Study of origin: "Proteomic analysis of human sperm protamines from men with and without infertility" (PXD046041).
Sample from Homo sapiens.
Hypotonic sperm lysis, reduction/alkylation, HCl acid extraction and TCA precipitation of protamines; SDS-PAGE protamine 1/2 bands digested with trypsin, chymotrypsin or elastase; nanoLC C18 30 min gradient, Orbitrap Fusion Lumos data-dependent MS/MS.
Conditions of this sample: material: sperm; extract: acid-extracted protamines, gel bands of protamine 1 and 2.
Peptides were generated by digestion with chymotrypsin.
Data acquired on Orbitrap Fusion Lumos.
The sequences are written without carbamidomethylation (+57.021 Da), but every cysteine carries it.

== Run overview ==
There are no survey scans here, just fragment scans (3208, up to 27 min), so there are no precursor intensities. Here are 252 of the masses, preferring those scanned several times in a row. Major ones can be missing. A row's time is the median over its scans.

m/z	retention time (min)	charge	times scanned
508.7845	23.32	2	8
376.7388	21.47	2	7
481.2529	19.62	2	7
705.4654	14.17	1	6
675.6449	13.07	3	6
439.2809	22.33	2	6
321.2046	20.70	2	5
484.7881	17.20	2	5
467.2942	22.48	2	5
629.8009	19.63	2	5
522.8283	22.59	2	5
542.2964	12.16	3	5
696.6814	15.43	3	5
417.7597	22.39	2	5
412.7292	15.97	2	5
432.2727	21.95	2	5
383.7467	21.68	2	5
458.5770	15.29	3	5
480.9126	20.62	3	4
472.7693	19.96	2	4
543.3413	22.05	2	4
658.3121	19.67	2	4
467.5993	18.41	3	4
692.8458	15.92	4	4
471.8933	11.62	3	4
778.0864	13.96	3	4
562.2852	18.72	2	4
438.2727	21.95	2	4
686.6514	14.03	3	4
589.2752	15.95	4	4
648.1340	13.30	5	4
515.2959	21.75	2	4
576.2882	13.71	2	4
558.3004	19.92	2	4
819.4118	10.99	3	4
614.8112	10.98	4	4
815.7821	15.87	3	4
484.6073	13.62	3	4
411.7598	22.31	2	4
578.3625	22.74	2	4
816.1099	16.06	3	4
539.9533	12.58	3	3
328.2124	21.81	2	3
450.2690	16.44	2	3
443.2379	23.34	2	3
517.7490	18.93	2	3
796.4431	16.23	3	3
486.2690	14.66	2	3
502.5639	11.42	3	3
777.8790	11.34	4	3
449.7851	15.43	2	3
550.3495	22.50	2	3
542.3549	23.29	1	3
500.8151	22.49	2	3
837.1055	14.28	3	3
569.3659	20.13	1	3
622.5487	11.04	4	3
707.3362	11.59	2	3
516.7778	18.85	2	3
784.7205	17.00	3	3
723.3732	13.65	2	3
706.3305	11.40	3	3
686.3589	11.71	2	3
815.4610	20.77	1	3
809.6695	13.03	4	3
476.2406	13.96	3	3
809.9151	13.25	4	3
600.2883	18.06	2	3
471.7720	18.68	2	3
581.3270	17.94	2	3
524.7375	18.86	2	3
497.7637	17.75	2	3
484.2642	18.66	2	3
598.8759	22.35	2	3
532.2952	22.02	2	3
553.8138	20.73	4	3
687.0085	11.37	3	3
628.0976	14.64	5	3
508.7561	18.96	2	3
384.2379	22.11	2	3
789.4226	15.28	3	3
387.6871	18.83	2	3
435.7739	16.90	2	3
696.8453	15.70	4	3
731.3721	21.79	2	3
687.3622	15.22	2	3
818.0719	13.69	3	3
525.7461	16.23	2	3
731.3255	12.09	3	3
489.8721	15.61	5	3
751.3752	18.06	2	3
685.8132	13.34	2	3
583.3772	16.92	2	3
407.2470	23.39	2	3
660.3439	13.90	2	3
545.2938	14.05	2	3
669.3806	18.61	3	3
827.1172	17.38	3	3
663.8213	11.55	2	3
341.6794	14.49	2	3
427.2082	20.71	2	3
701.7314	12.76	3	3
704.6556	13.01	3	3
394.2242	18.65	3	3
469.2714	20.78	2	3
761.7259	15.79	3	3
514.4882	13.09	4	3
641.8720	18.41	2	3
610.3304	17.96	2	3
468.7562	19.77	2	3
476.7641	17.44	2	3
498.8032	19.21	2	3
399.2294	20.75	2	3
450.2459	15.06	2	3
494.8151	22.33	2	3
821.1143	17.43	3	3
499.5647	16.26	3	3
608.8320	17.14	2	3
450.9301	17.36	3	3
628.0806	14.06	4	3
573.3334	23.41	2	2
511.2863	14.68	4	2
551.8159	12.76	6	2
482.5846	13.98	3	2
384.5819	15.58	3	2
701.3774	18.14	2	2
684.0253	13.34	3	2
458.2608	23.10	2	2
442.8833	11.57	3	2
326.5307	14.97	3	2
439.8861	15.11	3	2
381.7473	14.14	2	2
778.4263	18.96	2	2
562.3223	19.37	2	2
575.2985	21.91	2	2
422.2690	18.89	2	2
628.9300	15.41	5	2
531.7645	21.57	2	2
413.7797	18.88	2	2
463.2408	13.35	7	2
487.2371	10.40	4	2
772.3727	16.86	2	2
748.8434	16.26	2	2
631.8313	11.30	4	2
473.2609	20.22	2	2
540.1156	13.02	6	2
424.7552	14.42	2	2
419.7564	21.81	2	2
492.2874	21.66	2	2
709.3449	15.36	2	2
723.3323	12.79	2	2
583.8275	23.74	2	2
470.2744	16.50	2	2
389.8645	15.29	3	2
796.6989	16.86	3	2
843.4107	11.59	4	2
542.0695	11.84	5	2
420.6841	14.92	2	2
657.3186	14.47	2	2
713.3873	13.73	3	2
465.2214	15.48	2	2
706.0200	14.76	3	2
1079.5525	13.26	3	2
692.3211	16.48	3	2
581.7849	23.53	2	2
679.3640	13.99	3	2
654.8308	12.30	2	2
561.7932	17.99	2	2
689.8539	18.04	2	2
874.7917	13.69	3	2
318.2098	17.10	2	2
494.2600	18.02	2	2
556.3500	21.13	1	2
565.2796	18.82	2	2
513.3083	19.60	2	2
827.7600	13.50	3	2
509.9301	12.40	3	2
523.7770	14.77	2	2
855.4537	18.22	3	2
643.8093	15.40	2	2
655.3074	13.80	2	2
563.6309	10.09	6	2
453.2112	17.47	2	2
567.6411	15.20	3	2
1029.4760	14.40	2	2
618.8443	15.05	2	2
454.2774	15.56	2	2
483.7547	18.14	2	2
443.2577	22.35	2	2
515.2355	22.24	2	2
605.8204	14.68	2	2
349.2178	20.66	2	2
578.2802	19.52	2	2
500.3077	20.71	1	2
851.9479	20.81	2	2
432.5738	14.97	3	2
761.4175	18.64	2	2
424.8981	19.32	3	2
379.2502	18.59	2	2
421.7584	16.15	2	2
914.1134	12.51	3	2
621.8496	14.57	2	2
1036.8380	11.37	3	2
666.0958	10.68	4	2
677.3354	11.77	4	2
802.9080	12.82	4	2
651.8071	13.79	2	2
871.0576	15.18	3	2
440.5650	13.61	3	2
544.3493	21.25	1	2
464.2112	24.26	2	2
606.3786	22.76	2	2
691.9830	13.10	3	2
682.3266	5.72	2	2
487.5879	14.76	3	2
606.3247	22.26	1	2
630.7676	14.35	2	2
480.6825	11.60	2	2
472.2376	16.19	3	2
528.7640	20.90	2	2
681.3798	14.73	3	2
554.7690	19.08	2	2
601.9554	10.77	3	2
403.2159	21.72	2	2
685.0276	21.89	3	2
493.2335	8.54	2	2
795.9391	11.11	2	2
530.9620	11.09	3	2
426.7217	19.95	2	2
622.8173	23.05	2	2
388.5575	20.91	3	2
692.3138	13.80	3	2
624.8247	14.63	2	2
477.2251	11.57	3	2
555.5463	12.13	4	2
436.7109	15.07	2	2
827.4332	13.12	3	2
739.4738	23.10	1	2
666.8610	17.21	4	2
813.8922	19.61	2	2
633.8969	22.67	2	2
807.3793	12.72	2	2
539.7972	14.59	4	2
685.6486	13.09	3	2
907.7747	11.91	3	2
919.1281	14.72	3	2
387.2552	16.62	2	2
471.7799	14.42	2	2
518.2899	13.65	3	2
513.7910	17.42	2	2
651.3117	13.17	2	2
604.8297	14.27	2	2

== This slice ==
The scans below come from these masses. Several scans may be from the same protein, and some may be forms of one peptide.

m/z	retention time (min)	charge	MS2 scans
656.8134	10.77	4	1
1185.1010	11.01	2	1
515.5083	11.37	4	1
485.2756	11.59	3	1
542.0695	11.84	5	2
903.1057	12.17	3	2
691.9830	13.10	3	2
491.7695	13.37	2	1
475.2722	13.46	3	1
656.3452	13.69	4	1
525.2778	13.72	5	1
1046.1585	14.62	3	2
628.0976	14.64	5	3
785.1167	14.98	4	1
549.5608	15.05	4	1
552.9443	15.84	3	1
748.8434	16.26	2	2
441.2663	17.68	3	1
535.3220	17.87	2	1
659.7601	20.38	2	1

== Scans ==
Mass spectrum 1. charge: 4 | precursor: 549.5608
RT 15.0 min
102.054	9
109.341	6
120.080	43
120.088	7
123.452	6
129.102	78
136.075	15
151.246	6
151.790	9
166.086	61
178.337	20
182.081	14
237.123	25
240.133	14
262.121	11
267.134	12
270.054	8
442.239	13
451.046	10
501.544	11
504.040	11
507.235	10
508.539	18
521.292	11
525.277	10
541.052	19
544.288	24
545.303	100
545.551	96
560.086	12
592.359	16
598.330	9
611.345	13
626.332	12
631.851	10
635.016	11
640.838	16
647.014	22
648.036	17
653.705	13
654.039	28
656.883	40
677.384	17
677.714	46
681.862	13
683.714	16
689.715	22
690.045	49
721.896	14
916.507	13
Putative peptide: KKEKARVITEEEKNFKAF 0.90
Protein: Large ribosomal subunit protein eL13 (RPL13, P26373)
Identified fragments:
102.054	9 imm(E)
109.341	6 ?
120.080	43 imm(F)
120.088	7 ?
123.452	6 ?
129.102	78 b2^2+
136.075	15 ?
151.246	6 ?
151.790	9 ?
166.086	61 y1
178.337	20 ?
182.081	14 ?
237.123	25 y2
240.133	14 ?
262.121	11 ?
267.134	12 ?
270.054	8 ?
442.239	13 y7^2+
451.046	10 ?
501.544	11 ?
504.040	11 ?
507.235	10 ?
508.539	18 ?
521.292	11 ?
525.277	10 ?
541.052	19 ?
544.288	24 ?
545.303	100 precursor-17^4+
545.551	96 precursor-17^4+ isotope
560.086	12 ?
592.359	16 b10^2+
598.330	9 ?
611.345	13 ?
626.332	12 y5
631.851	10 ?
635.016	11 ?
640.838	16 ?
647.014	22 y16^3+
648.036	17 ?
653.705	13 b16^3+
654.039	28 b16^3+ isotope
656.883	40 b11^2+
677.384	17 b17^3+
677.714	46 ?
681.862	13 ?
683.714	16 ?
689.715	22 y17^3+
690.045	49 y17^3+ isotope
721.896	14 ?
916.507	13 ?

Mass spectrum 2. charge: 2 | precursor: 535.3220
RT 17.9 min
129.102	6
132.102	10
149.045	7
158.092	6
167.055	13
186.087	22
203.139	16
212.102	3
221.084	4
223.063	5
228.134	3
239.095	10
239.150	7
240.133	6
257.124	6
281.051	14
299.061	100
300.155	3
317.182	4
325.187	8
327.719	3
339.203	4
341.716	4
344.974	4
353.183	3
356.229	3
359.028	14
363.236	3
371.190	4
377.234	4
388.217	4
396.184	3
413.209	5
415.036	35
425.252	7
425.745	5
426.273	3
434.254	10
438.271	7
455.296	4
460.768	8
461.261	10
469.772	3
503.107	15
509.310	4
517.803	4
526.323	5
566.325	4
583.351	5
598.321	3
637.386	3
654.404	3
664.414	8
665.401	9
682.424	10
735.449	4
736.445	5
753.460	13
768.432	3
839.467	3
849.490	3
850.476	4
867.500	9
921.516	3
Putative peptide: QKVVAGVANAL 0.99
Protein: Hemoglobin subunit beta (HBB, P68871) (or a close relative)
Identified fragments:
129.102	6 ?
132.102	10 y1
149.045	7 ?
158.092	6 internal AN-28
167.055	13 ?
186.087	22 internal AN
203.139	16 y2
212.102	3 ?
221.084	4 ?
223.063	5 ?
228.134	3 internal VAG
239.095	10 ?
239.150	7 b2-18
240.133	6 b2-17
257.124	6 internal ANA
281.051	14 ?
299.061	100 ?
300.155	3 y3-17
317.182	4 y3
325.187	8 ?
327.719	3 ?
339.203	4 b3-17
341.716	4 b7^2+
344.974	4 ?
353.183	3 ?
356.229	3 b3
359.028	14 ?
363.236	3 ?
371.190	4 y4-17
377.234	4 b8^2+
388.217	4 y4
396.184	3 ?
413.209	5 ?
415.036	35 ?
425.252	7 b9-18^2+
425.745	5 b9-17^2+
426.273	3 ?
434.254	10 b9^2+
438.271	7 b4-17
455.296	4 b4
460.768	8 b10-18^2+
461.261	10 b10-17^2+
469.772	3 b10^2+
503.107	15 ?
509.310	4 b5-17
517.803	4 ?
526.323	5 ?
566.325	4 b6-17
583.351	5 b6
598.321	3 y7-17
637.386	3 ?
654.404	3 ?
664.414	8 b7-18
665.401	9 b7-17
682.424	10 b7
735.449	4 b8-18
736.445	5 ?
753.460	13 b8
768.432	3 ?
839.467	3 ?
849.490	3 b9-18
850.476	4 b9-17
867.500	9 b9
921.516	3 b10-17

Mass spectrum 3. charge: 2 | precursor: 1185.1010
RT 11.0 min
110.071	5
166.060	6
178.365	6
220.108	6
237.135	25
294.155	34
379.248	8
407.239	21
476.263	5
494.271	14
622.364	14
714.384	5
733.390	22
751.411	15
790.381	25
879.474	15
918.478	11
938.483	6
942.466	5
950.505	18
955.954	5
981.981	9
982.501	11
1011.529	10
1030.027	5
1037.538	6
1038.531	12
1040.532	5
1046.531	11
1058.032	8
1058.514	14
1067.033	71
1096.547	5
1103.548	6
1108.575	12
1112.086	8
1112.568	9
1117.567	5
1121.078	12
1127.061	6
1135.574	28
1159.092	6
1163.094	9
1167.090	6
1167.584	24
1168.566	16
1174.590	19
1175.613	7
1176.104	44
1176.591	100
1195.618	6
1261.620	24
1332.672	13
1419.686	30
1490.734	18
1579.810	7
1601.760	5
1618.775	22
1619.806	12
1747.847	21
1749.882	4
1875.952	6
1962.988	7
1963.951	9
Putative peptide: VHGLSKEQASASGAQKGRTQGGSQ 0.99
Protein: Semenogelin-2 (SEMG2, Q02383)
Identified fragments:
110.071	5 imm(H)
166.060	6 ?
178.365	6 ?
220.108	6 ?
237.135	25 b2
294.155	34 b3
379.248	8 a4
407.239	21 b4
476.263	5 b5-18
494.271	14 b5
622.364	14 b6
714.384	5 ?
733.390	22 b7-18
751.411	15 b7
790.381	25 y8
879.474	15 b8
918.478	11 y9
938.483	6 y19^2+
942.466	5 ?
950.505	18 b9
955.954	5 ?
981.981	9 y20^2+
982.501	11 ?
1011.529	10 b20^2+
1030.027	5 y21-17^2+
1037.538	6 b10
1038.531	12 y21^2+
1040.532	5 ?
1046.531	11 y10
1058.032	8 y22-18^2+
1058.514	14 y22-17^2+
1067.033	71 y22^2+
1096.547	5 ?
1103.548	6 b23-17^2+
1108.575	12 b11
1112.086	8 b23^2+
1112.568	9 ?
1117.567	5 y11
1121.078	12 ?
1127.061	6 y23-17^2+
1135.574	28 y23^2+
1159.092	6 ?
1163.094	9 ?
1167.090	6 ?
1167.584	24 ?
1168.566	16 ?
1174.590	19 y12
1175.613	7 ?
1176.104	44 precursor-18^2+
1176.591	100 precursor-17^2+
1195.618	6 b12
1261.620	24 y13
1332.672	13 y14
1419.686	30 y15
1490.734	18 y16
1579.810	7 b16
1601.760	5 y17-17
1618.775	22 y17
1619.806	12 b17-17
1747.847	21 y18
1749.882	4 ?
1875.952	6 y19
1962.988	7 y20
1963.951	9 ?

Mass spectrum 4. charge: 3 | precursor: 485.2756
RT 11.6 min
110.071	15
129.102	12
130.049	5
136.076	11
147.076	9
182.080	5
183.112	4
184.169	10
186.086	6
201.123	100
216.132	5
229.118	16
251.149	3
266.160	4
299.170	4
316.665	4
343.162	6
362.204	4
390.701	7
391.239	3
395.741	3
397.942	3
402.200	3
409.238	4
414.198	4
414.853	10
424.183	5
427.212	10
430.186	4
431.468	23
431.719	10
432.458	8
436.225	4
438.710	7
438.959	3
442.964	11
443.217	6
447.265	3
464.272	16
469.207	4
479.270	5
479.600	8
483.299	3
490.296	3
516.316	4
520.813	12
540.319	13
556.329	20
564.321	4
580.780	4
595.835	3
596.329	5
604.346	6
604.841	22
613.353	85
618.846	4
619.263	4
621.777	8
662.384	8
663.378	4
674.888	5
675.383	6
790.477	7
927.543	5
Putative peptide: DLNALHKATKSKQ 0.99
Protein: Semenogelin-2 (SEMG2, Q02383)
Identified fragments:
110.071	15 imm(H)
129.102	12 ?
130.049	5 y1-17
136.076	11 ?
147.076	9 y1
182.080	5 ?
183.112	4 ?
184.169	10 ?
186.086	6 internal NA
201.123	100 a2
216.132	5 internal KS
229.118	16 b2
251.149	3 internal LH
266.160	4 internal HK
299.170	4 internal LNA
316.665	4 ?
343.162	6 b3
362.204	4 y3
390.701	7 ?
391.239	3 ?
395.741	3 y7^2+
397.942	3 ?
402.200	3 ?
409.238	4 y11^3+
414.198	4 b4
414.853	10 ?
424.183	5 ?
427.212	10 ?
430.186	4 ?
431.468	23 ?
431.719	10 ?
432.458	8 ?
436.225	4 ?
438.710	7 ?
438.959	3 ?
442.964	11 ?
443.217	6 ?
447.265	3 ?
464.272	16 y8^2+
469.207	4 ?
479.270	5 precursor-18^3+
479.600	8 precursor-17^3+
483.299	3 ?
490.296	3 y4
516.316	4 ?
520.813	12 y9^2+
540.319	13 ?
556.329	20 y10^2+
564.321	4 ?
580.780	4 ?
595.835	3 ?
596.329	5 ?
604.346	6 y11-18^2+
604.841	22 y11-17^2+
613.353	85 y11^2+
618.846	4 ?
619.263	4 ?
621.777	8 ?
662.384	8 y6
663.378	4 ?
674.888	5 ?
675.383	6 ?
790.477	7 y7
927.543	5 y8

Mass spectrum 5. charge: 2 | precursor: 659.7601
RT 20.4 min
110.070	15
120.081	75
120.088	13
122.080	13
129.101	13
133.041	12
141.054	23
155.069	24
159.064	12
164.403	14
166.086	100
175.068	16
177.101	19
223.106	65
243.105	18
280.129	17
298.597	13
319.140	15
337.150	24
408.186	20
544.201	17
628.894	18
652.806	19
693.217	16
Putative peptide: SSCGGGGGSFGAGGGF 0.90
Protein: Keratin, type II cytoskeletal 1 (KRT1, P04264) (or a close relative), a common contaminant
Identified fragments:
110.070	15 ?
120.081	75 imm(F)
120.088	13 ?
122.080	13 ?
129.101	13 ?
133.041	12 ?
141.054	23 ?
155.069	24 ?
159.064	12 ?
164.403	14 ?
166.086	100 y1
175.068	16 b2
177.101	19 ?
223.106	65 y2
243.105	18 ?
280.129	17 y3
298.597	13 ?
319.140	15 y4-18
337.150	24 y4
408.186	20 y5
544.201	17 ?
628.894	18 ?
652.806	19 ?
693.217	16 ?

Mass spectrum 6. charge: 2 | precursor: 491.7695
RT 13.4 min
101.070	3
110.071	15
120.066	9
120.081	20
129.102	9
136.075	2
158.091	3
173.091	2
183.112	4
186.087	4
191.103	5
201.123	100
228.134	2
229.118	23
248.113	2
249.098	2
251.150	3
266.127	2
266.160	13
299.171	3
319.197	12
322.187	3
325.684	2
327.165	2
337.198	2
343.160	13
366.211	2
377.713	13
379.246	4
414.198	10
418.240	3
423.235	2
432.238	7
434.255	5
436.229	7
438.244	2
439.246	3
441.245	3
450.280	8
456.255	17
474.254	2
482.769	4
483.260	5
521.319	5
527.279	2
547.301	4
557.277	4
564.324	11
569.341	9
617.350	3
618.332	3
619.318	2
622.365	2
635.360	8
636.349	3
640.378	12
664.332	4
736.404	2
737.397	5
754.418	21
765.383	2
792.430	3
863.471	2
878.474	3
Compared with scan 4, the neutral mass is about 471.28 Da lighter. Shared peaks include that scan's b2, b3 and b4. Shifted by that mass, divided by the ion's charge: that scan's y6 to 191.10 (y2 here), y7 to 319.20 (y3 here), y8 to 456.26 (y4 here), y11^2+ to 377.71 (y7^2+ here).
Putative peptide: DLNALHKAT 0.99
Protein: Semenogelin-2 (SEMG2, Q02383)
Identified fragments:
101.070	3 ?
110.071	15 imm(H)
120.066	9 y1
120.081	20 ?
129.102	9 ?
136.075	2 ?
158.091	3 internal NA-28
173.091	2 y2-18
183.112	4 ?
186.087	4 internal NA
191.103	5 y2
201.123	100 a2
228.134	2 internal LN
229.118	23 b2
248.113	2 ?
249.098	2 ?
251.150	3 internal LH
266.127	2 ?
266.160	13 internal HK
299.171	3 internal LNA
319.197	12 y3
322.187	3 internal ALH
325.684	2 ?
327.165	2 ?
337.198	2 internal HKA
343.160	13 b3
366.211	2 ?
377.713	13 y7^2+
379.246	4 internal LHK
414.198	10 b4
418.240	3 ?
423.235	2 b8-18^2+
432.238	7 b8^2+
434.255	5 y8^2+
436.229	7 internal NALH
438.244	2 y4-18
439.246	3 ?
441.245	3 ?
450.280	8 internal ALHK
456.255	17 y4
474.254	2 ?
482.769	4 precursor-18^2+
483.260	5 precursor-17^2+
521.319	5 ?
527.279	2 b5
547.301	4 ?
557.277	4 ?
564.324	11 ?
569.341	9 y5
617.350	3 ?
618.332	3 ?
619.318	2 ?
622.365	2 y6-18
635.360	8 ?
636.349	3 ?
640.378	12 y6
664.332	4 ?
736.404	2 y7-18
737.397	5 y7-17
754.418	21 y7
765.383	2 ?
792.430	3 b7
863.471	2 b8
878.474	3 ?

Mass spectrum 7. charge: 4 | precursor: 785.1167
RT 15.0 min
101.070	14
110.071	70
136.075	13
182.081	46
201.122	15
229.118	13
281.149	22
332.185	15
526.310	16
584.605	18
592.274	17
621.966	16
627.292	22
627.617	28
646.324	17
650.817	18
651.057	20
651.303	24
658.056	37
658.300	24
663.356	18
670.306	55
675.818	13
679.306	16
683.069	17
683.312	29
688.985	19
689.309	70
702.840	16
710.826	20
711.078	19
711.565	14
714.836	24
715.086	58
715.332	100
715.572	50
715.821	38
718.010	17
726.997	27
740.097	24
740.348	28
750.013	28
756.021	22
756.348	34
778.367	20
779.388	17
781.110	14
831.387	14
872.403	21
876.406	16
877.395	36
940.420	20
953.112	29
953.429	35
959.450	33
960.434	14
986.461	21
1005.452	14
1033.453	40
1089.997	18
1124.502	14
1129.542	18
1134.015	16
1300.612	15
Putative peptide: RQQLHGQEQ(+0.98)GHHGQEEQGLSPEHVEVY 0.50; else RQQLHGQ(+0.98)EQGHHGQEEQGLSPEHVEVY 0.30
Localization is not certain.
Protein: Protamine-2 (PRM2, P04554)
Identified fragments for the leading candidate:
101.070	14 imm(Q)
110.071	70 imm(H)
136.075	13 imm(Y)
182.081	46 y1
201.122	15 internal LS
229.118	13 internal VE
281.149	22 y2
332.185	15 b5^2+
526.310	16 b4
584.605	18 b15^3+
592.274	17 internal PEHVE
621.966	16 ?
627.292	22 ?
627.617	28 b16^3+
646.324	17 y5
650.817	18 b11^2+
651.057	20 ?
651.303	24 ?
658.056	37 ?
658.300	24 ?
663.356	18 b5
670.306	55 b17^3+
675.818	13 ?
679.306	16 ?
683.069	17 ?
683.312	29 ?
688.985	19 ?
689.309	70 b18^3+
702.840	16 ?
710.826	20 b12-17^2+
711.078	19 ?
711.565	14 ?
714.836	24 ?
715.086	58 ?
715.332	100 ?
715.572	50 ?
715.821	38 ?
718.010	17 ?
726.997	27 b19^3+
740.097	24 ?
740.348	28 ?
750.013	28 ?
756.021	22 b20^3+
756.348	34 b20^3+ isotope
778.367	20 ?
779.388	17 ?
781.110	14 ?
831.387	14 b22^3+
872.403	21 y7
876.406	16 b15^2+
877.395	36 ?
940.420	20 ?
953.112	29 b25^3+
953.429	35 ?
959.450	33 y8
960.434	14 ?
986.461	21 ?
1005.452	14 ?
1033.453	40 b18^2+
1089.997	18 b19^2+
1124.502	14 b20-18^2+
1129.542	18 y10
1134.015	16 ?
1300.612	15 b11

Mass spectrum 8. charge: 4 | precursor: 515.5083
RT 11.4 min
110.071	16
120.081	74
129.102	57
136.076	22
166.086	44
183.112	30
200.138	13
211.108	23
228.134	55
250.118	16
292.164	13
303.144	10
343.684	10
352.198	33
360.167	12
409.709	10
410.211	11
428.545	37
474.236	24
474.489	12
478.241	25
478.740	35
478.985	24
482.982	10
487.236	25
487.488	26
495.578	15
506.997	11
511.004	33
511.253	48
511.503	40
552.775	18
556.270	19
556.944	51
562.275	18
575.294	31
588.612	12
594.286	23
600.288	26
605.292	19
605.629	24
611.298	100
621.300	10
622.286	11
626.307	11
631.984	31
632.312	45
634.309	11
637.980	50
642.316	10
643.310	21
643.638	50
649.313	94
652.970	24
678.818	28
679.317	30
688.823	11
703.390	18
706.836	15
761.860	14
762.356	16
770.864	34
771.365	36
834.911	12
Putative peptide: LNYKQEGRDHDKSKGHF 0.99
Protein: Semenogelin-2 (SEMG2, Q02383)
Identified fragments:
110.071	16 imm(H)
120.081	74 imm(F)
129.102	57 ?
136.076	22 imm(Y)
166.086	44 y1
183.112	30 ?
200.138	13 a2
211.108	23 b2-17
228.134	55 b2
250.118	16 ?
292.164	13 internal YK
303.144	10 y2
343.684	10 y6-17^2+
352.198	33 y6^2+
360.167	12 y3
409.709	10 y7^2+
410.211	11 internal SKGH
428.545	37 y11^3+
474.236	24 ?
474.489	12 ?
478.241	25 y8^2+
478.740	35 ?
478.985	24 ?
482.982	10 ?
487.236	25 y16^4+
487.488	26 y16^4+ isotope
495.578	15 b12^3+
506.997	11 ?
511.004	33 precursor-18^4+
511.253	48 precursor-17^4+
511.503	40 precursor-17^4+ isotope
552.775	18 b9^2+
556.270	19 ?
556.944	51 y14^3+
562.275	18 ?
575.294	31 y5
588.612	12 ?
594.286	23 ?
600.288	26 ?
605.292	19 y10-17^2+
605.629	24 ?
611.298	100 y15^3+
621.300	10 b10^2+
622.286	11 ?
626.307	11 ?
631.984	31 b16^3+
632.312	45 b16^3+ isotope
634.309	11 ?
637.980	50 ?
642.316	10 y11^2+
643.310	21 ?
643.638	50 ?
649.313	94 y16^3+
652.970	24 ?
678.818	28 b11^2+
679.317	30 b11^2+ isotope
688.823	11 ?
703.390	18 y6
706.836	15 y12^2+
761.860	14 y13-18^2+
762.356	16 y13-17^2+
770.864	34 y13^2+
771.365	36 y13^2+ isotope
834.911	12 y14^2+

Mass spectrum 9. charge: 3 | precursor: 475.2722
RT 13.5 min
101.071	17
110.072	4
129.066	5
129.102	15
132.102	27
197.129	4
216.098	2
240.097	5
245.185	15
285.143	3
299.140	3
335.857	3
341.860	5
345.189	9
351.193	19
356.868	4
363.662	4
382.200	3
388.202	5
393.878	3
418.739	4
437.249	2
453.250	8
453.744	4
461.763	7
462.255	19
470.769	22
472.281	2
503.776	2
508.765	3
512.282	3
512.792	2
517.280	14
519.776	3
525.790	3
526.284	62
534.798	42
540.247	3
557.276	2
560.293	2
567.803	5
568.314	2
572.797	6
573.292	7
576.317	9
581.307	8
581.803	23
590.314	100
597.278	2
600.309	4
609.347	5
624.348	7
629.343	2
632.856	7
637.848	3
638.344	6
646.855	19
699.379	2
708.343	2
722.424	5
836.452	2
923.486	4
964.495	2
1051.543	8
Putative peptide: KSKQHLGGSQQLL 0.99
Protein: Semenogelin-2 (SEMG2, Q02383)
Identified fragments:
101.071	17 imm(Q)
110.072	4 imm(H)
129.066	5 ?
129.102	15 ?
132.102	27 y1
197.129	4 ?
216.098	2 internal SQ
240.097	5 ?
245.185	15 y2
285.143	3 ?
299.140	3 ?
335.857	3 ?
341.860	5 ?
345.189	9 ?
351.193	19 ?
356.868	4 ?
363.662	4 ?
382.200	3 ?
388.202	5 ?
393.878	3 ?
418.739	4 b8^2+
437.249	2 ?
453.250	8 b9-18^2+
453.744	4 b9-17^2+
461.763	7 ?
462.255	19 b9^2+
470.769	22 ?
472.281	2 b4
503.776	2 ?
508.765	3 ?
512.282	3 ?
512.792	2 ?
517.280	14 b10-18^2+
519.776	3 ?
525.790	3 ?
526.284	62 b10^2+
534.798	42 ?
540.247	3 ?
557.276	2 ?
560.293	2 ?
567.803	5 ?
568.314	2 ?
572.797	6 ?
573.292	7 ?
576.317	9 ?
581.307	8 b11-18^2+
581.803	23 b11-17^2+
590.314	100 b11^2+
597.278	2 ?
600.309	4 ?
609.347	5 b5
624.348	7 ?
629.343	2 ?
632.856	7 ?
637.848	3 b12-18^2+
638.344	6 b12-17^2+
646.855	19 b12^2+
699.379	2 ?
708.343	2 ?
722.424	5 b6
836.452	2 ?
923.486	4 ?
964.495	2 ?
1051.543	8 ?

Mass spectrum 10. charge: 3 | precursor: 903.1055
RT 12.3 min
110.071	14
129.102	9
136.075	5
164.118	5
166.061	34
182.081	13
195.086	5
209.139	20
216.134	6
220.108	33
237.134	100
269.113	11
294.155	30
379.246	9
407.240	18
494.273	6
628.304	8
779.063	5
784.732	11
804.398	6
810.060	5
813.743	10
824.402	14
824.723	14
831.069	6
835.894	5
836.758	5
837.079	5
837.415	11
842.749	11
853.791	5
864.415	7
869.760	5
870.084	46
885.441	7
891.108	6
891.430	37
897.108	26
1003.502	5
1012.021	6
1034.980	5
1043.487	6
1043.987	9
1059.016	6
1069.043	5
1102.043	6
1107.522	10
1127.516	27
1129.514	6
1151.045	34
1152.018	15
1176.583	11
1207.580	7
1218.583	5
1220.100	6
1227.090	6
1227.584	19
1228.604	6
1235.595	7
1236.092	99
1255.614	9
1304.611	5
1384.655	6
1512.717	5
Relative to scan 3, the neutral mass is about 338.11 Da heavier. The peaks in common include scan 3's b2, b3, b4 and b5. Shifted by that mass, divided by the ion's charge: scan 3's y10 to 1384.66 (y13 here), y12 to 1512.72 (y15 here), y19^2+ to 1107.52 (y22^2+ here), y20^2+ to 1151.05 (y23^2+ here), y21^2+ to 1207.58 (y24^2+ here).
Putative peptide: VHGLSKEQASASGAQ(+0.98)KGRTQGGSQSSY 0.95
Protein: Semenogelin-2 (SEMG2, Q02383)
Identified fragments:
110.071	14 imm(H)
129.102	9 ?
136.075	5 imm(Y)
164.118	5 ?
166.061	34 ?
182.081	13 y1
195.086	5 internal HG
209.139	20 a2
216.134	6 internal SK
220.108	33 ?
237.134	100 b2
269.113	11 y2
294.155	30 b3
379.246	9 a4
407.240	18 b4
494.273	6 b5
628.304	8 y12^2+
779.063	5 ?
784.732	11 ?
804.398	6 ?
810.060	5 ?
813.743	10 ?
824.402	14 y25^3+
824.723	14 ?
831.069	6 ?
835.894	5 y17^2+
836.758	5 ?
837.079	5 ?
837.415	11 ?
842.749	11 ?
853.791	5 ?
864.415	7 ?
869.760	5 ?
870.084	46 y26^3+
885.441	7 ?
891.108	6 ?
891.430	37 ?
897.108	26 precursor-18^3+
1003.502	5 b20-17^2+
1012.021	6 b20^2+
1034.980	5 ?
1043.487	6 y21^2+
1043.987	9 y21^2+ isotope
1059.016	6 ?
1069.043	5 b22^2+
1102.043	6 ?
1107.522	10 y22^2+
1127.516	27 y11
1129.514	6 ?
1151.045	34 y23^2+
1152.018	15 ?
1176.583	11 b24^2+
1207.580	7 y24^2+
1218.583	5 ?
1220.100	6 b25^2+
1227.090	6 y25-18^2+
1227.584	19 y25-17^2+
1228.604	6 ?
1235.595	7 b13-17
1236.092	99 y25^2+
1255.614	9 y12
1304.611	5 y26^2+
1384.655	6 y13
1512.717	5 y15

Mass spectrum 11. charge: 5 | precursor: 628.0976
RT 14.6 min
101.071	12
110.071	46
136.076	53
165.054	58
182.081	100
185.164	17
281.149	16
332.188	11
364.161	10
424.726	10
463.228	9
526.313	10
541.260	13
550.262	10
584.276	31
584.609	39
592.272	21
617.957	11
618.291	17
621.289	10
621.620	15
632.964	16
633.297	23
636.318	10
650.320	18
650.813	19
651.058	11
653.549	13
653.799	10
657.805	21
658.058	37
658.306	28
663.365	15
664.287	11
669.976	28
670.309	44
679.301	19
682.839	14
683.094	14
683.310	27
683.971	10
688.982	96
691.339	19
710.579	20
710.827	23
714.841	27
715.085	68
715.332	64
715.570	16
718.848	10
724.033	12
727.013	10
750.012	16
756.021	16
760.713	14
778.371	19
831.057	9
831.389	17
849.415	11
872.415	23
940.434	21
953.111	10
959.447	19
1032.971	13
Putative peptide: RQQLHGQEQGHHGQEEQGLSPEHVEVY 0.99
Protein: Protamine-2 (PRM2, P04554)
Identified fragments:
101.071	12 imm(Q)
110.071	46 imm(H)
136.076	53 imm(Y)
165.054	58 ?
182.081	100 y1
185.164	17 ?
281.149	16 y2
332.188	11 b5^2+
364.161	10 internal PEH
424.726	10 b7^2+
463.228	9 internal PEHV
526.313	10 b4
541.260	13 b14^3+
550.262	10 ?
584.276	31 b15^3+
584.609	39 b15^3+ isotope
592.272	21 internal PEHVE
617.957	11 ?
618.291	17 ?
621.289	10 ?
621.620	15 ?
632.964	16 ?
633.297	23 ?
636.318	10 ?
650.320	18 b11^2+
650.813	19 ?
651.058	11 ?
653.549	13 ?
653.799	10 ?
657.805	21 ?
658.058	37 ?
658.306	28 ?
663.365	15 b5
664.287	11 ?
669.976	28 b17^3+
670.309	44 b17^3+ isotope
679.301	19 ?
682.839	14 ?
683.094	14 ?
683.310	27 ?
683.971	10 ?
688.982	96 b18^3+
691.339	19 internal PEHVEV
710.579	20 ?
710.827	23 ?
714.841	27 ?
715.085	68 ?
715.332	64 ?
715.570	16 ?
718.848	10 b12^2+
724.033	12 ?
727.013	10 ?
750.012	16 ?
756.021	16 ?
760.713	14 ?
778.371	19 ?
831.057	9 b22^3+
831.389	17 b22^3+ isotope
849.415	11 ?
872.415	23 y7
940.434	21 b16^2+
953.111	10 ?
959.447	19 y8
1032.971	13 b18^2+

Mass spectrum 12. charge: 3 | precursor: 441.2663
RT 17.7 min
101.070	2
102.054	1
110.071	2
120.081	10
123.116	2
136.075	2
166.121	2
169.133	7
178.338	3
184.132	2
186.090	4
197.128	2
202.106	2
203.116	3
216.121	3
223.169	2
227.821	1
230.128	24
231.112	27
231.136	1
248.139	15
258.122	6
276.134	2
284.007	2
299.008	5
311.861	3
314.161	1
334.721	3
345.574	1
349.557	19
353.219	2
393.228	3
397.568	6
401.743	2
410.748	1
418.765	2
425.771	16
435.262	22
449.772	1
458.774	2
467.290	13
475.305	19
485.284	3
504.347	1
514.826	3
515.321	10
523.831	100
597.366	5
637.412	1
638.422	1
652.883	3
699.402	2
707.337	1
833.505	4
Putative peptide: QFPVGRVHRLL 0.99
Protein: Histone H2AX (H2AX, P16104) (or a close relative)
Identified fragments:
101.070	2 a1
102.054	1 ?
110.071	2 imm(H)
120.081	10 imm(F)
123.116	2 ?
136.075	2 ?
166.121	2 ?
169.133	7 internal PV-28
178.338	3 ?
184.132	2 ?
186.090	4 ?
197.128	2 internal PV
202.106	2 ?
203.116	3 ?
216.121	3 ?
223.169	2 ?
227.821	1 ?
230.128	24 ?
231.112	27 ?
231.136	1 ?
248.139	15 a2
258.122	6 b2-18
276.134	2 b2
284.007	2 ?
299.008	5 ?
311.861	3 ?
314.161	1 ?
334.721	3 ?
345.574	1 ?
349.557	19 y9^3+
353.219	2 ?
393.228	3 ?
397.568	6 ?
401.743	2 ?
410.748	1 ?
418.765	2 ?
425.771	16 y7^2+
435.262	22 precursor-18^3+
449.772	1 ?
458.774	2 ?
467.290	13 ?
475.305	19 y8^2+
485.284	3 ?
504.347	1 ?
514.826	3 ?
515.321	10 y9-17^2+
523.831	100 y9^2+
597.366	5 y10^2+
637.412	1 y5
638.422	1 ?
652.883	3 ?
699.402	2 ?
707.337	1 ?
833.505	4 y7-17

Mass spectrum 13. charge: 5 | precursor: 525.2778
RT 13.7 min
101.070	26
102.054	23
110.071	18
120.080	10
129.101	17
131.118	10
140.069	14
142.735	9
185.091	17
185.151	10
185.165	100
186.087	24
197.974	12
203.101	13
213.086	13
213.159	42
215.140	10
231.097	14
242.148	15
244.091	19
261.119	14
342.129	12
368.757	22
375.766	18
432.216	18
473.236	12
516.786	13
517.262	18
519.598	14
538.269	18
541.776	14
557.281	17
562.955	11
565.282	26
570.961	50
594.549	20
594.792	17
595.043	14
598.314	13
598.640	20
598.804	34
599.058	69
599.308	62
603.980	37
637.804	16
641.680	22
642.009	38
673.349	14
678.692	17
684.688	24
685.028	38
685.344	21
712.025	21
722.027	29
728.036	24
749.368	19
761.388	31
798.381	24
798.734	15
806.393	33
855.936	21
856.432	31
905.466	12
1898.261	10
Putative peptide: VLQTEELVVNKQQRETKNSHQN 0.99
Protein: Semenogelin-2 (SEMG2, Q02383)
Identified fragments:
101.070	26 imm(Q)
102.054	23 imm(E)
110.071	18 imm(H)
120.080	10 ?
129.101	17 ?
131.118	10 ?
140.069	14 ?
142.735	9 ?
185.091	17 ?
185.151	10 ?
185.165	100 a2
186.087	24 ?
197.974	12 ?
203.101	13 ?
213.086	13 ?
213.159	42 b2
215.140	10 ?
231.097	14 ?
242.148	15 ?
244.091	19 y2-17
261.119	14 y2
342.129	12 ?
368.757	22 ?
375.766	18 ?
432.216	18 ?
473.236	12 internal ETKN
516.786	13 ?
517.262	18 ?
519.598	14 ?
538.269	18 ?
541.776	14 ?
557.281	17 y9^2+
562.955	11 ?
565.282	26 ?
570.961	50 y14^3+
594.549	20 ?
594.792	17 ?
595.043	14 ?
598.314	13 ?
598.640	20 ?
598.804	34 ?
599.058	69 ?
599.308	62 ?
603.980	37 y15^3+
637.804	16 ?
641.680	22 y16^3+
642.009	38 y16^3+ isotope
673.349	14 ?
678.692	17 ?
684.688	24 y17^3+
685.028	38 y17^3+ isotope
685.344	21 y11^2+
712.025	21 ?
722.027	29 ?
728.036	24 ?
749.368	19 y12^2+
761.388	31 y19^3+
798.381	24 ?
798.734	15 ?
806.393	33 y13^2+
855.936	21 y14^2+
856.432	31 y14^2+ isotope
905.466	12 y15^2+
1898.261	10 ?

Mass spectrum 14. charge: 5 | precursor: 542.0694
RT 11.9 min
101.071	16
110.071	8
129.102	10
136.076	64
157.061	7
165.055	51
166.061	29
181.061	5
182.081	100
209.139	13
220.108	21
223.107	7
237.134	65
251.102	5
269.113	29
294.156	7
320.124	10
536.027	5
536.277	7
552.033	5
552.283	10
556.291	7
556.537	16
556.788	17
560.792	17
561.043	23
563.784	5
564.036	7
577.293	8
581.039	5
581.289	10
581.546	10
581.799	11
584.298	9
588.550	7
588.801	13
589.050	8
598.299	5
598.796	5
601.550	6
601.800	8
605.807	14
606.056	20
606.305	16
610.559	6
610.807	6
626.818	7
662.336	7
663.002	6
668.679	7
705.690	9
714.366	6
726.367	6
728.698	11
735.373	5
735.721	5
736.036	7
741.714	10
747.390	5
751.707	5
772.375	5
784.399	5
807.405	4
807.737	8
Against scan 10, this peptide measures about 0.98 Da lighter. Recurring here: that scan's b2, b3, y1 and y2.
Putative peptide: VHGLSKEQASASGAQKGRTQGGSQSSY 0.90
Protein: Semenogelin-2 (SEMG2, Q02383)
Identified fragments:
101.071	16 imm(Q)
110.071	8 imm(H)
129.102	10 ?
136.076	64 imm(Y)
157.061	7 ?
165.055	51 ?
166.061	29 ?
181.061	5 ?
182.081	100 y1
209.139	13 a2
220.108	21 ?
223.107	7 ?
237.134	65 b2
251.102	5 y2-18
269.113	29 y2
294.156	7 b3
320.124	10 ?
536.027	5 ?
536.277	7 ?
552.033	5 ?
552.283	10 ?
556.291	7 ?
556.537	16 ?
556.788	17 ?
560.792	17 ?
561.043	23 ?
563.784	5 ?
564.036	7 ?
577.293	8 ?
581.039	5 ?
581.289	10 ?
581.546	10 ?
581.799	11 ?
584.298	9 ?
588.550	7 ?
588.801	13 ?
589.050	8 ?
598.299	5 ?
598.796	5 ?
601.550	6 ?
601.800	8 ?
605.807	14 ?
606.056	20 ?
606.305	16 ?
610.559	6 ?
610.807	6 ?
626.818	7 b13^2+
662.336	7 b14^2+
663.002	6 ?
668.679	7 ?
705.690	9 ?
714.366	6 ?
726.367	6 b15^2+
728.698	11 ?
735.373	5 ?
735.721	5 ?
736.036	7 ?
741.714	10 b23^3+
747.390	5 ?
751.707	5 ?
772.375	5 ?
784.399	5 b24^3+
807.405	4 ?
807.737	8 ?

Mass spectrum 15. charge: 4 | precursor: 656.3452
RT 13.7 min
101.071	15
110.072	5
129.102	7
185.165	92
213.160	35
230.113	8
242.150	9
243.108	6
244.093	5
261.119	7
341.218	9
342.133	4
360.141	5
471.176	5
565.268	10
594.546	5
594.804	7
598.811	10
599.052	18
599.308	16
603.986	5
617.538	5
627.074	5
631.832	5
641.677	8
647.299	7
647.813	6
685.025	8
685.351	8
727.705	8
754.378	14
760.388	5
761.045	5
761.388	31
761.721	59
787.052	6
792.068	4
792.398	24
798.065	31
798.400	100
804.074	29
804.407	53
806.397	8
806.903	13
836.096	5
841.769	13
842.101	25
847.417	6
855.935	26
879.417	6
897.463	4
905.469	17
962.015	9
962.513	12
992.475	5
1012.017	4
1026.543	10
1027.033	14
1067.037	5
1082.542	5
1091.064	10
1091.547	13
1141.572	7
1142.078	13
Same neutral mass as scan 13, in a different charge state and at about the same time. The peaks in common include scan 13's b2, y2, y13^2+, y14^2+, y15^2+, y15^3+, y16^3+ and y19^3+.
Putative peptide: VLQTEELVVNKQQRETKNSHQN 0.99
Protein: Semenogelin-2 (SEMG2, Q02383)
Identified fragments:
101.071	15 imm(Q)
110.072	5 imm(H)
129.102	7 ?
185.165	92 a2
213.160	35 b2
230.113	8 ?
242.150	9 ?
243.108	6 y4^2+
244.093	5 y2-17
261.119	7 y2
341.218	9 b3
342.133	4 ?
360.141	5 internal TEE
471.176	5 ?
565.268	10 ?
594.546	5 ?
594.804	7 ?
598.811	10 ?
599.052	18 ?
599.308	16 ?
603.986	5 y15^3+
617.538	5 ?
627.074	5 ?
631.832	5 ?
641.677	8 y16^3+
647.299	7 ?
647.813	6 ?
685.025	8 ?
685.351	8 ?
727.705	8 y18^3+
754.378	14 ?
760.388	5 ?
761.045	5 ?
761.388	31 y19^3+
761.721	59 y19^3+ isotope
787.052	6 ?
792.068	4 ?
792.398	24 ?
798.065	31 ?
798.400	100 ?
804.074	29 y20^3+
804.407	53 y20^3+ isotope
806.397	8 y13^2+
806.903	13 y13^2+ isotope
836.096	5 ?
841.769	13 y21^3+
842.101	25 y21^3+ isotope
847.417	6 y14-17^2+
855.935	26 y14^2+
879.417	6 ?
897.463	4 ?
905.469	17 y15^2+
962.015	9 y16^2+
962.513	12 y16^2+ isotope
992.475	5 ?
1012.017	4 ?
1026.543	10 ?
1027.033	14 ?
1067.037	5 ?
1082.542	5 y18-17^2+
1091.064	10 y18^2+
1091.547	13 ?
1141.572	7 y19^2+
1142.078	13 y19^2+ isotope

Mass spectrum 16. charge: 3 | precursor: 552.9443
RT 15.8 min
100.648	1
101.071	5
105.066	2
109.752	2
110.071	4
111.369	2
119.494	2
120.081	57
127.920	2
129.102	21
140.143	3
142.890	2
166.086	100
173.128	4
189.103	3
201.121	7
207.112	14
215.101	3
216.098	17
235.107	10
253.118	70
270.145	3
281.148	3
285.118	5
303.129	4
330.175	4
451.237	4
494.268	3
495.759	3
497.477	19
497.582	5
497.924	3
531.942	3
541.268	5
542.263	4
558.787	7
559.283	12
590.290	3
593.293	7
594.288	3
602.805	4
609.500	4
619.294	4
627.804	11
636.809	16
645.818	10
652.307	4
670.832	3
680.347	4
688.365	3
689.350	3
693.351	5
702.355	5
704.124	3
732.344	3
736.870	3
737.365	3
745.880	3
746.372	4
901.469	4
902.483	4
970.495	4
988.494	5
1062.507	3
Putative peptide: GGKSTQKDVSQSSISF with an M+1 precursor 0.90
Protein: Semenogelin-2 (SEMG2, Q02383)
Identified fragments:
100.648	1 ?
101.071	5 imm(Q)
105.066	2 ?
109.752	2 ?
110.071	4 ?
111.369	2 ?
119.494	2 ?
120.081	57 imm(F)
127.920	2 ?
129.102	21 ?
140.143	3 ?
142.890	2 ?
166.086	100 y1
173.128	4 internal SI-28
189.103	3 ?
201.121	7 internal SI
207.112	14 b5-18^2+
215.101	3 internal DV
216.098	17 internal SQ
235.107	10 y2-18
253.118	70 y2
270.145	3 ?
281.148	3 ?
285.118	5 internal SQS-18
303.129	4 internal SQS
330.175	4 b4
451.237	4 b9^2+
494.268	3 ?
495.759	3 ?
497.477	19 ?
497.582	5 ?
497.924	3 ?
531.942	3 ?
541.268	5 b6-18
542.263	4 b6-17
558.787	7 b11^2+
559.283	12 b6
590.290	3 ?
593.293	7 b12-18^2+
594.288	3 ?
602.805	4 ?
609.500	4 ?
619.294	4 ?
627.804	11 ?
636.809	16 b13-18^2+
645.818	10 b13^2+
652.307	4 ?
670.832	3 ?
680.347	4 ?
688.365	3 ?
689.350	3 ?
693.351	5 b14-18^2+
702.355	5 b14^2+
704.124	3 ?
732.344	3 ?
736.870	3 b15-18^2+
737.365	3 b15-17^2+
745.880	3 b15^2+
746.372	4 ?
901.469	4 b9
902.483	4 ?
970.495	4 b10-18
988.494	5 b10
1062.507	3 ?

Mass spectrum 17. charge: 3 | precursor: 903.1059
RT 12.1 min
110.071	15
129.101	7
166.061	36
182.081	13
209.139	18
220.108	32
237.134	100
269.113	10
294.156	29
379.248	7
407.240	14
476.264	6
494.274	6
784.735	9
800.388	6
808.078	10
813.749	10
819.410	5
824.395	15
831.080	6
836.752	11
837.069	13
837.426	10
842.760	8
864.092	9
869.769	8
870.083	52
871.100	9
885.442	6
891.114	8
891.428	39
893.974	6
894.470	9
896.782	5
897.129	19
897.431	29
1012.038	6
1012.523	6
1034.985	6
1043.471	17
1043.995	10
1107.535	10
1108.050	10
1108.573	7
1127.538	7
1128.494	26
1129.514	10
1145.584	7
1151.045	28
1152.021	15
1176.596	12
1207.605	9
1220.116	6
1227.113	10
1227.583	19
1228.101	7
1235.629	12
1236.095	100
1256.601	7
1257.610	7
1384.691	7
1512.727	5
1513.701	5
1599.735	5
The same precursor as scan 10 and at about the same time. A modification may sit on another residue here, which would move the fragments between the two sites. Recurring here: scan 10's y2, y15, y21^2+, y22^2+, y23^2+, y25^2+, y25^3+ and y26^3+.
Putative peptide: VHGLSKEQASASGAQKGRTQ(+0.98)GGSQSSY 0.65; else VHGLSKEQASASGAQKGRTQGGSQ(+0.98)SSY 0.25
Localization is not certain.
Protein: Semenogelin-2 (SEMG2, Q02383)
Identified fragments for the leading candidate:
110.071	15 imm(H)
129.101	7 ?
166.061	36 ?
182.081	13 y1
209.139	18 a2
220.108	32 ?
237.134	100 b2
269.113	10 y2
294.156	29 b3
379.248	7 a4
407.240	14 b4
476.264	6 b5-18
494.274	6 b5
784.735	9 ?
800.388	6 ?
808.078	10 ?
813.749	10 ?
819.410	5 ?
824.395	15 y25^3+
831.080	6 ?
836.752	11 ?
837.069	13 ?
837.426	10 ?
842.760	8 ?
864.092	9 ?
869.769	8 ?
870.083	52 y26^3+
871.100	9 ?
885.442	6 ?
891.114	8 ?
891.428	39 ?
893.974	6 ?
894.470	9 ?
896.782	5 ?
897.129	19 ?
897.431	29 precursor-17^3+
1012.038	6 b20^2+
1012.523	6 ?
1034.985	6 ?
1043.471	17 y21^2+
1043.995	10 ?
1107.535	10 y22^2+
1108.050	10 ?
1108.573	7 b11
1127.538	7 ?
1128.494	26 y11
1129.514	10 ?
1145.584	7 ?
1151.045	28 y23^2+
1152.021	15 ?
1176.596	12 b24^2+
1207.605	9 ?
1220.116	6 b25^2+
1227.113	10 ?
1227.583	19 y25-17^2+
1228.101	7 ?
1235.629	12 ?
1236.095	100 y25^2+
1256.601	7 y12
1257.610	7 y12 isotope
1384.691	7 ?
1512.727	5 y15
1513.701	5 ?
1599.735	5 y16

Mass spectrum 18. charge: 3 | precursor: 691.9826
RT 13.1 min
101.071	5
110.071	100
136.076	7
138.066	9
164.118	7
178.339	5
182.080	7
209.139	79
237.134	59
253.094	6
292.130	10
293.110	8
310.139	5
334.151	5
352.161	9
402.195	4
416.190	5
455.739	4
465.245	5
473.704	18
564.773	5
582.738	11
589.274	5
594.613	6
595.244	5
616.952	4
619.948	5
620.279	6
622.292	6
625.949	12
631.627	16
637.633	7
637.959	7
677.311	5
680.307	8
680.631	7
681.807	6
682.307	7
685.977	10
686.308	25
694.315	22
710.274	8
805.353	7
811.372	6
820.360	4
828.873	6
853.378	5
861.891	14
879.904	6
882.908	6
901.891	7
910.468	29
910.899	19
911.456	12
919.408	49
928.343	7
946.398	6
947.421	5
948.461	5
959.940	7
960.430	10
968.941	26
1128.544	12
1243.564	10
Putative peptide: HVDINDHDW(+31.99)TRKSQQY 0.90
Protein: Semenogelin-2 (SEMG2, Q02383)
Identified fragments:
101.071	5 imm(Q)
110.071	100 imm(H)
136.076	7 imm(Y)
138.066	9 ?
164.118	7 ?
178.339	5 ?
182.080	7 y1
209.139	79 a2
237.134	59 b2
253.094	6 internal DH
292.130	10 y2-18
293.110	8 y2-17
310.139	5 y2
334.151	5 b3-18
352.161	9 b3
402.195	4 ?
416.190	5 b7^2+
455.739	4 y7^2+
465.245	5 b4
473.704	18 b8^2+
564.773	5 y8^2+
582.738	11 b9^2+
589.274	5 ?
594.613	6 ?
595.244	5 ?
616.952	4 ?
619.948	5 ?
620.279	6 ?
622.292	6 y9^2+
625.949	12 ?
631.627	16 ?
637.633	7 ?
637.959	7 ?
677.311	5 ?
680.307	8 ?
680.631	7 ?
681.807	6 y10-18^2+
682.307	7 y10-17^2+
685.977	10 precursor-18^3+
686.308	25 precursor-17^3+
694.315	22 b6
710.274	8 ?
805.353	7 y12^2+
811.372	6 ?
820.360	4 ?
828.873	6 ?
853.378	5 y13-17^2+
861.891	14 y13^2+
879.904	6 ?
882.908	6 b14^2+
901.891	7 ?
910.468	29 y7
910.899	19 y14-17^2+
911.456	12 ?
919.408	49 y14^2+
928.343	7 ?
946.398	6 b8
947.421	5 ?
948.461	5 ?
959.940	7 y15-18^2+
960.430	10 y15-17^2+
968.941	26 y15^2+
1128.544	12 y8
1243.564	10 y9

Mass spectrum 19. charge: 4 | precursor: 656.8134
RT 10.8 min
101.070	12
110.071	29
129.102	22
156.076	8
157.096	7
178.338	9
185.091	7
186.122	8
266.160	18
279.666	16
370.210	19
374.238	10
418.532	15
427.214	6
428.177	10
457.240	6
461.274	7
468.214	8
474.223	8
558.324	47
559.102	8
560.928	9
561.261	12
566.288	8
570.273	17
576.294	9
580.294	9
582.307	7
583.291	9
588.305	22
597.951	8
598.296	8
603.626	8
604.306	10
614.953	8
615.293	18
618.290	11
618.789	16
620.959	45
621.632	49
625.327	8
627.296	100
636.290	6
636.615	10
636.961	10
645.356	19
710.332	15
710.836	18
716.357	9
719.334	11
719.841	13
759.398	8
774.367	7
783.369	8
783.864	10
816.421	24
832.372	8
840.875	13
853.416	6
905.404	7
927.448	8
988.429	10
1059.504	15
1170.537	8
Putative peptide: HKGGQAHHGTQNPSQDQGNSPSGKGL 0.99
Protein: Semenogelin-2 (SEMG2, Q02383)
Identified fragments:
101.070	12 imm(Q)
110.071	29 imm(H)
129.102	22 ?
156.076	8 ?
157.096	7 internal PS-28
178.338	9 ?
185.091	7 internal PS
186.122	8 internal KG
266.160	18 b2
279.666	16 y6^2+
370.210	19 internal PSGK
374.238	10 y4
418.532	15 b12^3+
427.214	6 b8^2+
428.177	10 internal PSQD
457.240	6 ?
461.274	7 y5
468.214	8 ?
474.223	8 internal QAHH
558.324	47 y6
559.102	8 ?
560.928	9 b16^3+
561.261	12 b16^3+ isotope
566.288	8 ?
570.273	17 b11^2+
576.294	9 ?
580.294	9 ?
582.307	7 ?
583.291	9 ?
588.305	22 ?
597.951	8 ?
598.296	8 ?
603.626	8 ?
604.306	10 ?
614.953	8 ?
615.293	18 ?
618.290	11 b12-18^2+
618.789	16 b12-17^2+
620.959	45 ?
621.632	49 ?
625.327	8 ?
627.296	100 b12^2+
636.290	6 ?
636.615	10 ?
636.961	10 y19^3+
645.356	19 y7
710.332	15 b14-18^2+
710.836	18 b14-18^2+ isotope
716.357	9 b7
719.334	11 b14^2+
719.841	13 b14^2+ isotope
759.398	8 y8
774.367	7 b15-18^2+
783.369	8 b15^2+
783.864	10 b15^2+ isotope
816.421	24 y9
832.372	8 b16-17^2+
840.875	13 b16^2+
853.416	6 b8
905.404	7 ?
927.448	8 y10-17
988.429	10 ?
1059.504	15 y11
1170.537	8 y12-17

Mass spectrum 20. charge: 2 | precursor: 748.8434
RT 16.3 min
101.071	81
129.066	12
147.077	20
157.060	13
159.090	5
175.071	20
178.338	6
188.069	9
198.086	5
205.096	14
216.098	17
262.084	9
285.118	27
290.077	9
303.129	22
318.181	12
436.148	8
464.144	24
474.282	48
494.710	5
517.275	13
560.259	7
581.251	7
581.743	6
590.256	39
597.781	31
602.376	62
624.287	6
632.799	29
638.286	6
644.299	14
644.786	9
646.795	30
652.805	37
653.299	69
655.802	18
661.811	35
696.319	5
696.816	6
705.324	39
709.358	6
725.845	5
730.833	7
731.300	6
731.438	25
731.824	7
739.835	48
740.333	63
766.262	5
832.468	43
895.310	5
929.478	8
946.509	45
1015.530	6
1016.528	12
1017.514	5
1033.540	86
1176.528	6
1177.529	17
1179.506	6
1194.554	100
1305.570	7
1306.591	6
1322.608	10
Putative peptide: SSQCSN(+0.98)TEKRLW 0.50
Protein: Semenogelin-2 (SEMG2, Q02383), if the peptide is right
Identified fragments:
101.071	81 imm(Q)
129.066	12 ?
147.077	20 a2
157.060	13 b2-18
159.090	5 imm(W)
175.071	20 b2
178.338	6 ?
188.069	9 ?
198.086	5 internal SQ-18
205.096	14 y1
216.098	17 internal SQ
262.084	9 ?
285.118	27 b3-18
290.077	9 ?
303.129	22 b3
318.181	12 y2
436.148	8 ?
464.144	24 internal CSN(+0.98)T
474.282	48 y3
494.710	5 ?
517.275	13 ?
560.259	7 ?
581.251	7 b10-18^2+
581.743	6 b10-17^2+
590.256	39 b10^2+
597.781	31 y9^2+
602.376	62 y4
624.287	6 ?
632.799	29 ?
638.286	6 b11-17^2+
644.299	14 ?
644.786	9 ?
646.795	30 b11^2+
652.805	37 y10-18^2+
653.299	69 y10-17^2+
655.802	18 ?
661.811	35 y10^2+
696.319	5 y11-18^2+
696.816	6 y11-17^2+
705.324	39 y11^2+
709.358	6 ?
725.845	5 ?
730.833	7 ?
731.300	6 ?
731.438	25 ?
731.824	7 ?
739.835	48 precursor-18^2+
740.333	63 precursor-17^2+
766.262	5 b7
832.468	43 y6
895.310	5 b8
929.478	8 y7-18
946.509	45 ?
1015.530	6 ?
1016.528	12 ?
1017.514	5 ?
1033.540	86 ?
1176.528	6 ?
1177.529	17 y9-17
1179.506	6 b10
1194.554	100 y9
1305.570	7 ?
1306.591	6 ?
1322.608	10 y10

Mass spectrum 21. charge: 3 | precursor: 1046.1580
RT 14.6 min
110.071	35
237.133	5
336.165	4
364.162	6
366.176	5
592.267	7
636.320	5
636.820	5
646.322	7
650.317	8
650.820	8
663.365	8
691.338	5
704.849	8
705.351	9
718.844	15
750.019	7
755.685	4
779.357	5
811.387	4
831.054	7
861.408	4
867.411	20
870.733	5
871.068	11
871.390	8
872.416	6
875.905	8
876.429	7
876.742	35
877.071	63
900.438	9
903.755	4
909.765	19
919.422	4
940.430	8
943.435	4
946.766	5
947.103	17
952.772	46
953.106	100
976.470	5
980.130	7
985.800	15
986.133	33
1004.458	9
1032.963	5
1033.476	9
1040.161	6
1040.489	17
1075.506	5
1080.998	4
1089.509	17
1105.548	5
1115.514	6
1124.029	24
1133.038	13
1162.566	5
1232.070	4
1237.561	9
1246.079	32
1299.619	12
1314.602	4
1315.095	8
The same neutral mass as scan 11, in a different charge state and at about the same time. The peaks in common include scan 11's b5, b11^2+, b12^2+, b16^2+, b18^2+ and y7.
Putative peptide: RQQLHGQEQGHHGQEEQGLSPEHVEVY 0.99
Protein: Protamine-2 (PRM2, P04554)
Identified fragments:
110.071	35 imm(H)
237.133	5 ?
336.165	4 ?
364.162	6 internal PEH
366.176	5 internal EHV
592.267	7 internal PEHVE
636.320	5 ?
636.820	5 ?
646.322	7 y5
650.317	8 b11^2+
650.820	8 b11^2+ isotope
663.365	8 b5
691.338	5 internal PEHVEV
704.849	8 ?
705.351	9 ?
718.844	15 b12^2+
750.019	7 ?
755.685	4 ?
779.357	5 ?
811.387	4 b14^2+
831.054	7 ?
861.408	4 ?
867.411	20 ?
870.733	5 ?
871.068	11 ?
871.390	8 ?
872.416	6 y7
875.905	8 b15^2+
876.429	7 ?
876.742	35 ?
877.071	63 ?
900.438	9 ?
903.755	4 ?
909.765	19 ?
919.422	4 y16^2+
940.430	8 b16^2+
943.435	4 ?
946.766	5 ?
947.103	17 ?
952.772	46 ?
953.106	100 ?
976.470	5 ?
980.130	7 ?
985.800	15 ?
986.133	33 ?
1004.458	9 b17^2+
1032.963	5 b18^2+
1033.476	9 ?
1040.161	6 precursor-18^3+
1040.489	17 precursor-17^3+
1075.506	5 ?
1080.998	4 b19-17^2+
1089.509	17 b19^2+
1105.548	5 b9
1115.514	6 ?
1124.029	24 b20-18^2+
1133.038	13 b20^2+
1162.566	5 b10
1232.070	4 ?
1237.561	9 y22^2+
1246.079	32 b22^2+
1299.619	12 b11
1314.602	4 b23^2+
1315.095	8 b23^2+ isotope

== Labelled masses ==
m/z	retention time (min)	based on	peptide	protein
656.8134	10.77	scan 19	HKGGQAHHGTQNPSQDQGNSPSGKGL	SEMG2
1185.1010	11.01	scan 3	VHGLSKEQASASGAQKGRTQGGSQ	SEMG2
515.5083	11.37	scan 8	LNYKQEGRDHDKSKGHF	SEMG2
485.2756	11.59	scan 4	DLNALHKATKSKQ	SEMG2
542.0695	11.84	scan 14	VHGLSKEQASASGAQKGRTQGGSQSSY	SEMG2
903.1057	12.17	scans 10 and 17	VHGLSKEQASASGAQ(+0.98)KGRTQGGSQSSY	SEMG2
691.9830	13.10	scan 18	HVDINDHDW(+31.99)TRKSQQY	SEMG2
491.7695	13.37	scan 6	DLNALHKAT	SEMG2
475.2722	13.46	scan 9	KSKQHLGGSQQLL	SEMG2
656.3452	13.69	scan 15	VLQTEELVVNKQQRETKNSHQN	SEMG2
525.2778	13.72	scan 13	VLQTEELVVNKQQRETKNSHQN	SEMG2
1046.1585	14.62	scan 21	RQQLHGQEQGHHGQEEQGLSPEHVEVY	PRM2
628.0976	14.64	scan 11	RQQLHGQEQGHHGQEEQGLSPEHVEVY	PRM2
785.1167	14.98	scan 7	RQQLHGQEQ(+0.98)GHHGQEEQGLSPEHVEVY (site uncertain)	PRM2
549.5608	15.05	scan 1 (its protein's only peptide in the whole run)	KKEKARVITEEEKNFKAF	RPL13 (rests on one peptide)
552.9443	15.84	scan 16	GGKSTQKDVSQSSISF with an M+1 precursor	SEMG2
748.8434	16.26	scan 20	SSQCSN(+0.98)TEKRLW (only a guess)	SEMG2, if the peptide is right
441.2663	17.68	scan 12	QFPVGRVHRLL	H2AX (or a close relative)
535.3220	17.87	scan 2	QKVVAGVANAL	HBB (or a close relative)
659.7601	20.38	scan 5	SSCGGGGGSFGAGGGF	KRT1 (or a close relative), a contaminant

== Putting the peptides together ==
- Scans 3, 4, 6, 8, 9, 10, 13, 14, 15, 16, 17, 18 and 19: 10 peptides of Semenogelin-2 (SEMG2, Q02383). These scans cover residues 70-123, 130-155, 168-216 and 481-496 of its 582 residues. Scan 20 may belong here too.